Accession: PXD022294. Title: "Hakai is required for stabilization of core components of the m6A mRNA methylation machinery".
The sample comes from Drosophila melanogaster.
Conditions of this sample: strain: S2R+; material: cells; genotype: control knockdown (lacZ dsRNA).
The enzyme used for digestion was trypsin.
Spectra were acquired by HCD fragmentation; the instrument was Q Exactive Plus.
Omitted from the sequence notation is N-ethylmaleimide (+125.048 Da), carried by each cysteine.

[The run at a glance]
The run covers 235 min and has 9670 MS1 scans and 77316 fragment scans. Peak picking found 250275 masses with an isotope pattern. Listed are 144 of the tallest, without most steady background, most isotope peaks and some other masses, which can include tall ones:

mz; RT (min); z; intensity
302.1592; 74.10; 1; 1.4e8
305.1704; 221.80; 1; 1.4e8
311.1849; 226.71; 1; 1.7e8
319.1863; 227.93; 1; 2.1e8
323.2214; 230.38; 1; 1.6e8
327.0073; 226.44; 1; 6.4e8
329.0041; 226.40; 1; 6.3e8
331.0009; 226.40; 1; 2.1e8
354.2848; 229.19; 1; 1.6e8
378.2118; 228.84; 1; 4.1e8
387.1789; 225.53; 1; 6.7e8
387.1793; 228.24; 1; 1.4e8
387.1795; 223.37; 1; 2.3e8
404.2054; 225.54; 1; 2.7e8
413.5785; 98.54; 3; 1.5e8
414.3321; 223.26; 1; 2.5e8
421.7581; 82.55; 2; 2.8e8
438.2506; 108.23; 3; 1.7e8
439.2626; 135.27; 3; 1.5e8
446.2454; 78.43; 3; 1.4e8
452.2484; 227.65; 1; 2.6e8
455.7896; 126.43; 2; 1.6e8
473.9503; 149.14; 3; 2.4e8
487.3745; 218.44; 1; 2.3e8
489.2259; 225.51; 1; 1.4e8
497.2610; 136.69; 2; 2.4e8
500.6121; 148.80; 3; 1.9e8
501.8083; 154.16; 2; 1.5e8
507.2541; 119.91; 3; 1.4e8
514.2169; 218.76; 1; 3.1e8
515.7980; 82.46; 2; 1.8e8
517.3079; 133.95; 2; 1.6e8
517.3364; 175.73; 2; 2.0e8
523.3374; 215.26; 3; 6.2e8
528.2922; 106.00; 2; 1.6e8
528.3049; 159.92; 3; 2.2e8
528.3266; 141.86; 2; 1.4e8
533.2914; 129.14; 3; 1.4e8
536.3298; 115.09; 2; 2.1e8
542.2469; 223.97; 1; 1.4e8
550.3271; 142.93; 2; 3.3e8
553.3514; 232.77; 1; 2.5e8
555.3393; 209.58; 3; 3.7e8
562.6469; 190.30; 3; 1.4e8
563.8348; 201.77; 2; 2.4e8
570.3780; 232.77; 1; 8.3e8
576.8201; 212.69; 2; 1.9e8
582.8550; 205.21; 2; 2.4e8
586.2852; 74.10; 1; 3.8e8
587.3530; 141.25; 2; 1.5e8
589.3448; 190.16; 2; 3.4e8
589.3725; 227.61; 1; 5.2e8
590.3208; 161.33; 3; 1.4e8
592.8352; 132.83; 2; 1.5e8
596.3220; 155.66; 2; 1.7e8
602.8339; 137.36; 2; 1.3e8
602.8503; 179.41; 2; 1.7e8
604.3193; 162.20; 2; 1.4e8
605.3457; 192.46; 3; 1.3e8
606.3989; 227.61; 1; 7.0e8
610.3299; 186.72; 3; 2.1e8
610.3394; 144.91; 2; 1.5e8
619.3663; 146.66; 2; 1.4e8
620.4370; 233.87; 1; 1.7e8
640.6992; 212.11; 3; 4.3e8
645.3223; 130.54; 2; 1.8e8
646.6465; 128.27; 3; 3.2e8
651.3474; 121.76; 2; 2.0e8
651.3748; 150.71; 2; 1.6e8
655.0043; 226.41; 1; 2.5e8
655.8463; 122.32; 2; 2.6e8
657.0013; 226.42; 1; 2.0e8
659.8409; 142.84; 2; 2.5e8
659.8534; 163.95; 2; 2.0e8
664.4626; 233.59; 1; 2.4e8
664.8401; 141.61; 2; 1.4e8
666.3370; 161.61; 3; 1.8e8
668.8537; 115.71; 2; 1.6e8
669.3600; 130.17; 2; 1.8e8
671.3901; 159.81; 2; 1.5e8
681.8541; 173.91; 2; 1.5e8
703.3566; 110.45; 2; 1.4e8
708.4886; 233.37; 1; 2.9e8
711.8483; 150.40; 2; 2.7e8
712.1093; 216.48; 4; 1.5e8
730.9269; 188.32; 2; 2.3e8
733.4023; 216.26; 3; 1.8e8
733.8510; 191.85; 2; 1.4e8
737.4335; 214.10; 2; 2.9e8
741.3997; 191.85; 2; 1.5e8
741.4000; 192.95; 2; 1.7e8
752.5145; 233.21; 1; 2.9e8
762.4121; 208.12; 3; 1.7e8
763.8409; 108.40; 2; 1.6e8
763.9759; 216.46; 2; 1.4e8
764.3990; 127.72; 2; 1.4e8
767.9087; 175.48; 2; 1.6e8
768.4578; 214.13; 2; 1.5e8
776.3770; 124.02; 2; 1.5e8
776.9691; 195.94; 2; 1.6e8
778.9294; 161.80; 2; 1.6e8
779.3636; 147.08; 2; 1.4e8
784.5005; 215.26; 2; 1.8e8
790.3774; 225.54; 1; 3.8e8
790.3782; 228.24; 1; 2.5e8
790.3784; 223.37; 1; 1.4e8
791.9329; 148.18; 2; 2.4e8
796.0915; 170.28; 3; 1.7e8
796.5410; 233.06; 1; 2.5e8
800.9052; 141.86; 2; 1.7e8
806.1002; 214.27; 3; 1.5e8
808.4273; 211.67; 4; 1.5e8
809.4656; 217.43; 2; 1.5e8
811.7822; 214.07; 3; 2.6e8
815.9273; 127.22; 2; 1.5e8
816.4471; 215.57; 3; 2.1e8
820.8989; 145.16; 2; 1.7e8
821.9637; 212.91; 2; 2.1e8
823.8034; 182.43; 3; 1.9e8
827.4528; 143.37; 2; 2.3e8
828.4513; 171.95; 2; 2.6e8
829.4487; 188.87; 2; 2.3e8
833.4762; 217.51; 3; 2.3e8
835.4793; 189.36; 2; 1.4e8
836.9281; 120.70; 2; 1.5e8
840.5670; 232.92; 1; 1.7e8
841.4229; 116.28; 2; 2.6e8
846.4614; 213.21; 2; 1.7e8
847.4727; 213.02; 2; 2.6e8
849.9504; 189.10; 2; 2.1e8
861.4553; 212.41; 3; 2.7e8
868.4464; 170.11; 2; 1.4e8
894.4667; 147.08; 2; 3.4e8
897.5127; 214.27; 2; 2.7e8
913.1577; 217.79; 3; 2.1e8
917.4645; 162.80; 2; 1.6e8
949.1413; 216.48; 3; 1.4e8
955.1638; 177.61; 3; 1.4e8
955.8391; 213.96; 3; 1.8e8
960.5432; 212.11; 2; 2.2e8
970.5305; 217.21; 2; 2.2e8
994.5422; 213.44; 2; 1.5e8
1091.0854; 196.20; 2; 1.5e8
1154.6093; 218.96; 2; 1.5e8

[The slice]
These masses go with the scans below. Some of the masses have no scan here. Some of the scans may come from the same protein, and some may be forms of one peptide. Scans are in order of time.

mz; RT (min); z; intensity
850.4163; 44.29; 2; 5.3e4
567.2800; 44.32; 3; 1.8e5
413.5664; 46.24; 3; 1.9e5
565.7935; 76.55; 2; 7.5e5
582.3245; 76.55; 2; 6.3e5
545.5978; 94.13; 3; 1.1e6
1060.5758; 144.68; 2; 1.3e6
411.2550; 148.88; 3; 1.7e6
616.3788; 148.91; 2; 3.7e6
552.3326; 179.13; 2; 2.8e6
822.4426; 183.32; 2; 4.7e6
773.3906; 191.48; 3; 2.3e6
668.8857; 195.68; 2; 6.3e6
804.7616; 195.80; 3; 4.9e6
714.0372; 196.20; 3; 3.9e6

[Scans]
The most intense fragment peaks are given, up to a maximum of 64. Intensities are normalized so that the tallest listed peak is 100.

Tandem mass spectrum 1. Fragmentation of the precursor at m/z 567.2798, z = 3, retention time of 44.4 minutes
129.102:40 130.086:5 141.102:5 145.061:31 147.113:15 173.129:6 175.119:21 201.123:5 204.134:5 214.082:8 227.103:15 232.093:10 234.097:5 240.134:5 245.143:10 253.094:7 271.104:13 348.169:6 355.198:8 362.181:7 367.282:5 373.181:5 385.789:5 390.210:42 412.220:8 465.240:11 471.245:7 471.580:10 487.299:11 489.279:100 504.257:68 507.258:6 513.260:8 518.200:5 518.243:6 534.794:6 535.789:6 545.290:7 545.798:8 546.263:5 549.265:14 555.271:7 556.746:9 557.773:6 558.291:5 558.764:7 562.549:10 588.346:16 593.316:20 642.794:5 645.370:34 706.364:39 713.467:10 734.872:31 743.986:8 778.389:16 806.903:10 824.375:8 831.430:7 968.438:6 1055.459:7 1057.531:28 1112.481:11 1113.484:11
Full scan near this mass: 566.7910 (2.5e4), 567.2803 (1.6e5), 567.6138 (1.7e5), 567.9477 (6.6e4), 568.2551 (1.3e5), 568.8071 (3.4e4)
Peak assignments:
- 175.119: y(1)
- 390.210: y(3)
- 489.279: y(4)
- 245.143: y(4)^2+
- 588.346: y(5)
- 645.370: y(6)
- 831.430: y(8)
- 1057.531: y(10)
- 593.316: y(11)^2+
- 706.364: y(13)^2+
- 734.872: y(14)^2+
- 778.389: y(15)^2+
- 806.903: y(16)^2+
- 145.061: b(2)
- 232.093: b(3)
- 1055.459: b(11)
- 1112.481: b(12)
- 556.746: b(12)^2+
- 373.181: y(3)-NH3
- 214.082: b(3)-H2O
- 271.104: b(4)-H2O
- 227.103: internal PE
- 355.198: internal PEK
- 412.220: internal GPEK
- 1113.484: b(12) isotope
Putative IDs:
- SGSGPEKPEGEGVVSQR, 99%

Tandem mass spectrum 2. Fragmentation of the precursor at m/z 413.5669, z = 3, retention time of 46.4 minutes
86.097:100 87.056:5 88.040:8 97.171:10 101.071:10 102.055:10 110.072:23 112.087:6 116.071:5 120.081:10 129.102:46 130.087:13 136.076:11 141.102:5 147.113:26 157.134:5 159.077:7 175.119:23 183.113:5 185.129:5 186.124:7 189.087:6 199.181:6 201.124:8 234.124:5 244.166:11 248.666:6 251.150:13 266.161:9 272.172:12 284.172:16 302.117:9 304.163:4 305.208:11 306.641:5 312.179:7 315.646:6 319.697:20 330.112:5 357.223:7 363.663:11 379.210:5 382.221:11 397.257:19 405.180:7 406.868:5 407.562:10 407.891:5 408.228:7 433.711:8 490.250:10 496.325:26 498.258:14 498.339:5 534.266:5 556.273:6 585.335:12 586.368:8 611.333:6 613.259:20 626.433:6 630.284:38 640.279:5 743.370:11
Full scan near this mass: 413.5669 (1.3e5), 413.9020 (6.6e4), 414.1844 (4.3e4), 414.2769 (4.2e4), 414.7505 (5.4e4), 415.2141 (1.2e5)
Peak assignments:
- 147.113: y(1)
- 284.172: y(2)
- 397.257: y(3)
- 496.325: y(4)
- 248.666: y(4)^2+
- 305.208: y(5)^2+
- 630.284: b(5)
- 315.646: b(5)^2+
- 743.370: b(6)
- 129.102: y(1)-H2O
- 130.087: y(1)-NH3
- 266.161: y(2)-H2O
- 613.259: b(5)-NH3
- 306.641: b(5)-H2O^2+
- 101.071: a(1)
- 407.562: precursor-H2O^3+
- 407.891: precursor-NH3^3+
- 251.150: internal LH
- 86.097: imm L/I
- 88.040: imm D
- 102.055: imm E
- 110.072: imm H
- 112.087: imm R-NH3
- 408.228: precursor-NH3^3+ isotope
Putative IDs:
- QRTEDIVLHK, 99%

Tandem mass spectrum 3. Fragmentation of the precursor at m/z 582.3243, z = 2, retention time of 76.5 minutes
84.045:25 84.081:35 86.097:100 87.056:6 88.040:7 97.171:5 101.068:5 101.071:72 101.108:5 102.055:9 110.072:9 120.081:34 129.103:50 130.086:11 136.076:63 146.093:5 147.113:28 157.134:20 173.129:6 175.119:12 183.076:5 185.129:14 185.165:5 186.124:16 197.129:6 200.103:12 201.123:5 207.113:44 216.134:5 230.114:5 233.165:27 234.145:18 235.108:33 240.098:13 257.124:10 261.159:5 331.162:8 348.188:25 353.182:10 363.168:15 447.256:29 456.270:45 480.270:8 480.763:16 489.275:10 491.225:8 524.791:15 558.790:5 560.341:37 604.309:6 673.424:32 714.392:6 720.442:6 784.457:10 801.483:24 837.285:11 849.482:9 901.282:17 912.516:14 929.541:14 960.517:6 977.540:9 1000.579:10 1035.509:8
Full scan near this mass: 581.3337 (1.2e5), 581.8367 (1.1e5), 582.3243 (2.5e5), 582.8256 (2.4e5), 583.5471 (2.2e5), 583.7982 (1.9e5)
Peak assignments:
- 147.113: y(1)
- 234.145: y(2)
- 348.188: y(3)
- 447.256: y(4)
- 560.341: y(5)
- 673.424: y(6)
- 801.483: y(7)
- 929.541: y(8)
- 1000.579: y(9)
- 235.108: b(2)
- 363.168: b(3)
- 491.225: b(4)
- 604.309: b(5)
- 129.103: y(1)-H2O
- 130.086: y(1)-NH3
- 216.134: y(2)-H2O
- 331.162: y(3)-NH3
- 784.457: y(7)-NH3
- 912.516: y(8)-NH3
- 456.270: y(8)-H2O^2+
- 207.113: a(2)
- 200.103: internal AQ
- 257.124: internal QQ
- 84.045: imm Q-NH3
- 84.081: imm K-NH3
- 86.097: imm L/I
- 87.056: imm N
- 101.071: imm Q
- 101.108: imm K
- 136.076: imm Y
Putative IDs:
- YAQQILVNSK, 99%

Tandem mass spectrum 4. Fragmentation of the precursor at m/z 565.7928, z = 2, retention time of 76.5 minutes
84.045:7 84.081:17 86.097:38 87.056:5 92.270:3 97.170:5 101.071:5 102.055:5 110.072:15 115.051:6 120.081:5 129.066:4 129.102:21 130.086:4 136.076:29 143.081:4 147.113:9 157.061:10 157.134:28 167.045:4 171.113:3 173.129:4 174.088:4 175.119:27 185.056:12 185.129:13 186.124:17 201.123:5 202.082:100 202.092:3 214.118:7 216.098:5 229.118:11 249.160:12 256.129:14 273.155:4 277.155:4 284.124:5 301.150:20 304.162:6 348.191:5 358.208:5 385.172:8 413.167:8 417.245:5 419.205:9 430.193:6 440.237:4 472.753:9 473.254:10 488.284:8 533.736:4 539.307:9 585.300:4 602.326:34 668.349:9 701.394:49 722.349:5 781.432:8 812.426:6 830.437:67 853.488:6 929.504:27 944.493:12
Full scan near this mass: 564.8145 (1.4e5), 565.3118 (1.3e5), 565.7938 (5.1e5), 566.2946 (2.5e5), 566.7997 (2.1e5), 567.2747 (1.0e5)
Peak assignments:
- 175.119: y(1)
- 304.162: y(2)
- 417.245: y(3)
- 488.284: y(4)
- 602.326: y(5)
- 701.394: y(6)
- 830.437: y(7)
- 929.504: y(8)
- 202.082: b(2)
- 301.150: b(3)
- 430.193: b(4)
- 585.300: y(5)-NH3
- 812.426: y(7)-H2O
- 185.056: b(2)-NH3
- 284.124: b(3)-NH3
- 413.167: b(4)-NH3
- 174.088: a(2)
- 273.155: a(3)
- 157.134: internal AL-CO
- 185.129: internal AL
- 186.124: internal NV-CO
- 201.123: internal VE-CO
- 214.118: internal NV
- 229.118: internal VE
- 84.045: imm E-H2O
- 86.097: imm L/I
- 87.056: imm N
- 102.055: imm E
Putative IDs:
- SNVEVNALER, 99%

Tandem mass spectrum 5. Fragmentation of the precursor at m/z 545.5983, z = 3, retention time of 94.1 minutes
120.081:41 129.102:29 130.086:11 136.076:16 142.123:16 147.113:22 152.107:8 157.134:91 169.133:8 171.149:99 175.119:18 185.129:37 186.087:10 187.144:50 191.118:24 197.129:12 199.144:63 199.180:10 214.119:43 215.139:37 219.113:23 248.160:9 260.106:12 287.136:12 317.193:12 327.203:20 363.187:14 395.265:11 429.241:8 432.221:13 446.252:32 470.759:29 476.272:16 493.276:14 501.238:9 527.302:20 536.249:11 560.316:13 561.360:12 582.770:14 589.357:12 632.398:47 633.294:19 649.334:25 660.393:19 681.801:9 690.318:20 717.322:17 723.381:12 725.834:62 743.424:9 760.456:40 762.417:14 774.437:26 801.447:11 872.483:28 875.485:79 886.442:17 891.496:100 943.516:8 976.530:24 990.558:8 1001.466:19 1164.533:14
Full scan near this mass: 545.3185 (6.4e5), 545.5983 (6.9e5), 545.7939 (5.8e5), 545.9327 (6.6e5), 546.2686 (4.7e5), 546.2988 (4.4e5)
Peak assignments:
- 175.119: y(1)
- 317.193: y(3)
- 432.221: y(4)
- 560.316: y(5)
- 723.381: y(6)
- 886.442: y(7)
- 1001.466: y(8)
- 501.238: y(8)^2+
- 1164.533: y(9)
- 582.770: y(9)^2+
- 633.294: y(10)^2+
- 690.318: y(11)^2+
- 725.834: y(12)^2+
- 185.129: b(2)
- 681.801: y(11)-NH3^2+
- 717.322: y(12)-NH3^2+
- 157.134: a(2)
- 287.136: internal ANT
- 136.076: imm Y
Putative IDs:
- AIANTYDYYKDAAR, 99%
Likely co-fragmented peptide: LTTNALLTDK (2+, m/z 545.31): y(1) 147.113, b(2) 215.139, y(3) 363.187, y(4) 476.272, y(5) 589.357, y(6) 660.393, y(7) 774.437, y(8) 875.485, b(9) 943.516, y(9) 976.530

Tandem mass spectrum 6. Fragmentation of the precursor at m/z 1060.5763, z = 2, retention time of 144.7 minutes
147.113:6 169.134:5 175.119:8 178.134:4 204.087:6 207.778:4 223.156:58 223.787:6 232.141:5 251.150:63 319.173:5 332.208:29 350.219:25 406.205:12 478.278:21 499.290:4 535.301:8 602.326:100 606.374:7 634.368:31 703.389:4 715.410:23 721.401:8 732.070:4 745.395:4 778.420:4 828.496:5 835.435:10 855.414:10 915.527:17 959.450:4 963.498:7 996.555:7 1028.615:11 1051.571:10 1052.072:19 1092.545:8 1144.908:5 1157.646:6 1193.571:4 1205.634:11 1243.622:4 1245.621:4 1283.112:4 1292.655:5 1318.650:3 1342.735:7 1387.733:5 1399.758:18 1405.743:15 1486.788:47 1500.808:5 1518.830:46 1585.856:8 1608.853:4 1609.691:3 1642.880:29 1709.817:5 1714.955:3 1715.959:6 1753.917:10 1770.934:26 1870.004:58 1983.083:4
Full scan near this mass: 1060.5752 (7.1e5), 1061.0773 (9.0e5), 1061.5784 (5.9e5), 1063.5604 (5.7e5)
Peak assignments:
- 175.119: y(1)
- 232.141: y(2)
- 319.173: y(3)
- 406.205: y(4)
- 602.326: y(6)
- 715.410: y(7)
- 828.496: y(8)
- 915.527: y(9)
- 1028.615: y(10)
- 1157.646: y(11)
- 1342.735: y(13)
- 1399.758: y(14)
- 1486.788: y(15)
- 1585.856: y(16)
- 1642.880: y(17)
- 1770.934: y(18)
- 1870.004: y(19)
- 1983.083: y(20)
- 251.150: b(2)
- 350.219: b(3)
- 478.278: b(4)
- 535.301: b(5)
- 634.368: b(6)
- 721.401: b(7)
- 778.420: b(8)
- 835.435: b(9)
- 963.498: b(10)
- 1092.545: b(11)
- 1205.634: b(12)
- 1292.655: b(13)
- 1405.743: b(14)
- 1518.830: b(15)
- 1714.955: b(17)
- 1753.917: y(18)-NH3
- 332.208: b(3)-H2O
- 1387.733: b(14)-H2O
- 1500.808: b(15)-H2O
- 223.156: a(2)
- 606.374: a(6)
- 1051.571: precursor-H2O^2+
- 1052.072: precursor-NH3^2+
- 1715.959: b(17) isotope
Putative IDs:
- HIVQGVSGGQELSLLPVSSGR, 99%

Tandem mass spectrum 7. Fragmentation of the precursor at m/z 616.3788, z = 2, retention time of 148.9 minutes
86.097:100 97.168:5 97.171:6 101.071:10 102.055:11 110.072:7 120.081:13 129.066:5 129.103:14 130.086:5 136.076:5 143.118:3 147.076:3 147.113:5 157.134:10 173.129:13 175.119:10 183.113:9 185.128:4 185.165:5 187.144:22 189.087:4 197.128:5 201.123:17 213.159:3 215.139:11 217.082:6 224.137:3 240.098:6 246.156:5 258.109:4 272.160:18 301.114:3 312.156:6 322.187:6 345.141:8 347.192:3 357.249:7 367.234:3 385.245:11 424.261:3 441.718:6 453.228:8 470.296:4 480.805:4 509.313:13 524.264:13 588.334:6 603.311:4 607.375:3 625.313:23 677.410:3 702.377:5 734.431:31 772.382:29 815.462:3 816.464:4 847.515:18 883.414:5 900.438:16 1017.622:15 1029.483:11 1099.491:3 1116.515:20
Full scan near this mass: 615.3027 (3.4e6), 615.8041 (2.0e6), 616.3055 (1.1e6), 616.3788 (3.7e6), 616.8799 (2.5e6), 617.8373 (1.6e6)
Peak assignments:
- 147.113: y(1)
- 677.410: y(5)
- 734.431: y(6)
- 847.515: y(7)
- 424.261: y(7)^2+
- 480.805: y(8)^2+
- 1017.622: y(9)
- 509.313: y(9)^2+
- 215.139: b(2)
- 272.160: b(3)
- 385.245: b(4)
- 129.103: y(1)-H2O
- 130.086: y(1)-NH3
- 197.128: b(2)-H2O
- 367.234: b(4)-H2O
- 187.144: a(2)
- 357.249: a(4)
- 607.375: precursor-H2O^2+
- 86.097: imm L/I
- 120.081: imm F
Putative IDs:
- TLGLIGFINRK, 99%

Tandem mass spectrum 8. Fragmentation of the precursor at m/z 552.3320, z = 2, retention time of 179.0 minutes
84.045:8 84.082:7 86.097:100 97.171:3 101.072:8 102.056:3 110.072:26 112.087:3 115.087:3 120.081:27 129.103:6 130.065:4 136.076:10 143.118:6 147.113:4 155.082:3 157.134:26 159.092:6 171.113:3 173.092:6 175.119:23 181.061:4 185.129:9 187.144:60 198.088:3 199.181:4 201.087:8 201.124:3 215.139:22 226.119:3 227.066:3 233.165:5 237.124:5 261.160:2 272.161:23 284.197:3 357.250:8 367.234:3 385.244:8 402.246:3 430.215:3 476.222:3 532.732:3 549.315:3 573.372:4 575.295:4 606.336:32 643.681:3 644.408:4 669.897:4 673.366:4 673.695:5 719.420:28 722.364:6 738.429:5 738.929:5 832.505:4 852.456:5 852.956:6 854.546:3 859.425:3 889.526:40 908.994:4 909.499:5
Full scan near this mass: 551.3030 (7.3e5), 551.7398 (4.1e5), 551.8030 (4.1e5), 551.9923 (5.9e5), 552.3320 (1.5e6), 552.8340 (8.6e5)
Against scan 7, the neutral mass is about 128.09 Da lighter. Shared peaks include scan 7's b(2), b(3) and b(4). Moved by the same mass: that scan's y(5) to 549.315 (y(4) here), y(6) to 606.336 (y(5) here), y(7) to 719.420 (y(6) here), y(9) to 889.526 (y(8) here).
Peak assignments:
- 175.119: y(1)
- 402.246: y(3)
- 549.315: y(4)
- 606.336: y(5)
- 719.420: y(6)
- 832.505: y(7)
- 889.526: y(8)
- 215.139: b(2)
- 272.161: b(3)
- 385.244: b(4)
- 367.234: b(4)-H2O
- 187.144: a(2)
- 357.250: a(4)
- 143.118: internal LG-CO
- 171.113: internal LG
- 233.165: internal FI-CO
- 261.160: internal FI
- 284.197: internal LGL
- 86.097: imm L/I
- 112.087: imm R-NH3
- 120.081: imm F
Putative IDs:
- TLGLIGFINR, 99%

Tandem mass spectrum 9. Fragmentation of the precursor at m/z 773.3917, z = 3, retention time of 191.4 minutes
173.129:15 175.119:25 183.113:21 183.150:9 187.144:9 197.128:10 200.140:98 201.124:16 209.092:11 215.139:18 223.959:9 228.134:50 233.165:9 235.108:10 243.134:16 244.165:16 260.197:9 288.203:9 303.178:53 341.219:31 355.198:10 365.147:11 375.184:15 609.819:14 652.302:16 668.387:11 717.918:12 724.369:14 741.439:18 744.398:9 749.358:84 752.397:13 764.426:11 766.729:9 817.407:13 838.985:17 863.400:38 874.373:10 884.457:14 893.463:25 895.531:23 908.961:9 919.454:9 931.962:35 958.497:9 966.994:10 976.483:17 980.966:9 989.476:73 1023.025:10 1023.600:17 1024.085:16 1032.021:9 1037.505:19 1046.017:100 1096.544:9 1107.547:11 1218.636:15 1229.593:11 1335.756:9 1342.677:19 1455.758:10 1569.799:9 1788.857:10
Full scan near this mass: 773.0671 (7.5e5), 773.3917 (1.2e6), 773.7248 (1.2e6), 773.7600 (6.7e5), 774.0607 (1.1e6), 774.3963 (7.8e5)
Peak assignments:
- 175.119: y(1)
- 303.178: y(2)
- 652.302: y(5)
- 749.358: y(6)
- 375.184: y(6)^2+
- 863.400: y(7)
- 976.483: y(8)
- 724.369: y(12)^2+
- 817.407: y(13)^2+
- 931.962: y(15)^2+
- 989.476: y(16)^2+
- 1046.017: y(17)^2+
- 228.134: b(2)
- 341.219: b(3)
- 1229.593: b(10)
- 1342.677: b(11)
- 1455.758: b(12)
- 1569.799: b(13)
- 980.966: y(16)-NH3^2+
- 1037.505: y(17)-NH3^2+
- 200.140: a(2)
- 173.129: internal SL-CO
- 183.113: internal SL-H2O
- 201.124: internal SL
- 235.108: internal SF
Putative IDs:
- NLLDTQWRDSLLNPSFDQR, 99%

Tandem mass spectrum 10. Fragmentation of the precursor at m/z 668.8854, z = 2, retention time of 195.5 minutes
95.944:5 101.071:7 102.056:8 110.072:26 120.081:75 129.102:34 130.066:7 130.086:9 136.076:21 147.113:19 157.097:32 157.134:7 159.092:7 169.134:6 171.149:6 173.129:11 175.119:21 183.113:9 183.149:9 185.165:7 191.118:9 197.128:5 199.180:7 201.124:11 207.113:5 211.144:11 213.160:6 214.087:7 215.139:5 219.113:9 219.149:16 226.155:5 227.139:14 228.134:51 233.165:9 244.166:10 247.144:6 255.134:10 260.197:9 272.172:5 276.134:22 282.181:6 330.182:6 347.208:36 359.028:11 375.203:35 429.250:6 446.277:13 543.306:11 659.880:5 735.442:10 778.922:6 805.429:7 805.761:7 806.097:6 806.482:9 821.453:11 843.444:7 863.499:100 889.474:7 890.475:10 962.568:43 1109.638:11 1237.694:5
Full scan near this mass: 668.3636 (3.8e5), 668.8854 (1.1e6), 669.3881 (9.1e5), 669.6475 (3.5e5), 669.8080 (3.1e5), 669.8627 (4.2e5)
Peak assignments:
- 147.113: y(1)
- 260.197: y(2)
- 735.442: y(6)
- 806.482: y(7)
- 863.499: y(8)
- 962.568: y(9)
- 1109.638: y(10)
- 1237.694: y(12)
- 157.097: b(2)
- 228.134: b(3)
- 375.203: b(4)
- 130.086: y(1)-NH3
- 129.102: a(2)
- 347.208: a(4)
- 659.880: precursor-H2O^2+
- 191.118: internal AF-CO
- 197.128: internal TL-H2O
- 215.139: internal TL
- 219.113: internal AF
- 219.149: internal FV-CO
- 247.144: internal FV
- 276.134: internal GAF
- 120.081: imm F
Putative IDs:
- VGAFVGAFNTLLK, 99%

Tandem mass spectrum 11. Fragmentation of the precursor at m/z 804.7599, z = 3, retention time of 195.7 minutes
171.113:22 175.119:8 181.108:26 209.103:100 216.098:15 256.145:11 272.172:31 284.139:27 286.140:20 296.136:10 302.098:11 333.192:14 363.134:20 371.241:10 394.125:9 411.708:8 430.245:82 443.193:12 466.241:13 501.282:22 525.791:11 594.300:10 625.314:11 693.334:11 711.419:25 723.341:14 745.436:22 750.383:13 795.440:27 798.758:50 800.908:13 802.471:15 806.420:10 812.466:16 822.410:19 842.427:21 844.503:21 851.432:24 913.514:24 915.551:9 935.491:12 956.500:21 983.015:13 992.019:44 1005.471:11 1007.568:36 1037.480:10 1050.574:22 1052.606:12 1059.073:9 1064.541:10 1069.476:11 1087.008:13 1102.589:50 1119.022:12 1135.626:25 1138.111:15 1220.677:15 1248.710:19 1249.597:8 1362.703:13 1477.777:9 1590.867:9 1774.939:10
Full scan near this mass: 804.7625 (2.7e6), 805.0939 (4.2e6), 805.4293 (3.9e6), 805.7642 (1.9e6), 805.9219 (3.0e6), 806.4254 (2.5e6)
Peak assignments:
- 333.192: y(2)
- 430.245: y(3)
- 501.282: y(4)
- 711.419: y(6)
- 812.466: y(7)
- 913.514: y(8)
- 1050.574: y(9)
- 525.791: y(9)^2+
- 1220.677: y(11)
- 1477.777: y(13)
- 1590.867: y(14)
- 1059.073: y(19)^2+
- 1102.589: y(20)^2+
- 1138.111: y(21)^2+
- 209.103: b(2)
- 296.136: b(3)
- 466.241: b(5)
- 594.300: b(6)
- 723.341: b(7)
- 822.410: b(8)
- 411.708: b(8)^2+
- 935.491: b(9)
- 1064.541: b(10)
- 625.314: b(12)^2+
- 1362.703: b(13)
- 750.383: b(14)^2+
- 800.908: b(15)^2+
- 851.432: b(16)^2+
- 956.500: b(18)^2+
- 992.019: b(19)^2+
- 795.440: y(7)-NH3
- 842.427: b(16)-H2O^2+
- 983.015: b(19)-H2O^2+
- 181.108: a(2)
- 798.758: precursor-H2O^3+
- 171.113: internal GL
- 216.098: internal ASG
- 256.145: internal PW-CO
- 284.139: internal PW
Putative IDs:
- HASGLQEVLEQGLHTTPIAPWK, 99%

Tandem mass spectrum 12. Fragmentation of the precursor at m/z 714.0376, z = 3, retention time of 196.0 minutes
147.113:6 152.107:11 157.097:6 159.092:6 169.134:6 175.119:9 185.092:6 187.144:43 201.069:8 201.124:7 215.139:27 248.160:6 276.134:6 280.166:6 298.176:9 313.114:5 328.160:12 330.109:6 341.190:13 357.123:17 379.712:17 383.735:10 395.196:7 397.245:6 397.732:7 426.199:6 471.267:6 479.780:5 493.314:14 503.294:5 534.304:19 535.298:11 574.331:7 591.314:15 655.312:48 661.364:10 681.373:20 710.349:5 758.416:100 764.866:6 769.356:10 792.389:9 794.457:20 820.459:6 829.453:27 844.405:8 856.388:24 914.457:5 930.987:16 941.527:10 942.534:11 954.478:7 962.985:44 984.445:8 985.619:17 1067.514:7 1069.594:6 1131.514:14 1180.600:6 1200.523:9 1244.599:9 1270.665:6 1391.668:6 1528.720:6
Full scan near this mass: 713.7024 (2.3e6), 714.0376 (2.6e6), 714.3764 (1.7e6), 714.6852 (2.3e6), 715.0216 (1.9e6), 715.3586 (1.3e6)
Peak assignments:
- 147.113: y(1)
- 248.160: y(2)
- 395.196: y(3)
- 655.312: y(5)
- 328.160: y(5)^2+
- 769.356: y(6)
- 856.388: y(7)
- 984.445: y(8)
- 1131.514: y(9)
- 1244.599: y(10)
- 1391.668: y(11)
- 1528.720: y(12)
- 764.866: y(12)^2+
- 914.457: y(15)^2+
- 962.985: y(16)^2+
- 215.139: b(2)
- 591.314: y(5)-CH4SO
- 792.389: y(7)-CH4SO
- 1067.514: y(9)-CH4SO
- 1180.600: y(10)-CH4SO
- 930.987: y(16)-CH4SO^2+
- 954.478: y(16)-NH3^2+
- 187.144: a(2)
- 280.166: internal PSL-H2O
- 298.176: internal PSL
- 397.245: internal PSLV
- 534.304: internal PSLVH
- 681.373: internal PSLVHF
Putative IDs:
- LTPSLVHFIFQSNPYM[Oxidation]TK selected as M+1, 99%

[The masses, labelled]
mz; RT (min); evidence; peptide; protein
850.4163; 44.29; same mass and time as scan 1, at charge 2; SGSGPEKPEGEGVVSQR; nonC
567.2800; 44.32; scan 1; SGSGPEKPEGEGVVSQR; nonC
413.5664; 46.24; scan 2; QRTEDIVLHK; nonC
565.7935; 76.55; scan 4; SNVEVNALER; nonC
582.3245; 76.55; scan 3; YAQQILVNSK; nonC
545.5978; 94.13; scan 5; AIANTYDYYKDAAR; nonC
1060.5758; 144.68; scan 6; HIVQGVSGGQELSLLPVSSGR; nonC
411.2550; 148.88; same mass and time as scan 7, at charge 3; TLGLIGFINRK; nonC
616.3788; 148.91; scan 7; TLGLIGFINRK; nonC
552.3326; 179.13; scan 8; TLGLIGFINR; nonC
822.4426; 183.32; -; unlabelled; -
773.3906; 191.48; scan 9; NLLDTQWRDSLLNPSFDQR; nonC
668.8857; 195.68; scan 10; VGAFVGAFNTLLK; nonC
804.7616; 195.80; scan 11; HASGLQEVLEQGLHTTPIAPWK; nonC
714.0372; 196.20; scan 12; LTPSLVHFIFQSNPYM[Oxidation]TK selected as M+1; nonC

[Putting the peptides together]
- Scans 1, 2, 3, 4, 5, 6, 7, 8, 9, 10, 11 and 12: 12 peptides of Serine/threonine-protein kinase Smg1 (nonC, Q70PP2). These scans cover residues 196-206, 359-371, 470-487, 989-998, 1121-1130, 1181-1190, 1203-1221, 1231-1251, 1562-1575, 1585-1601 and 1625-1646 of its 3218 residues.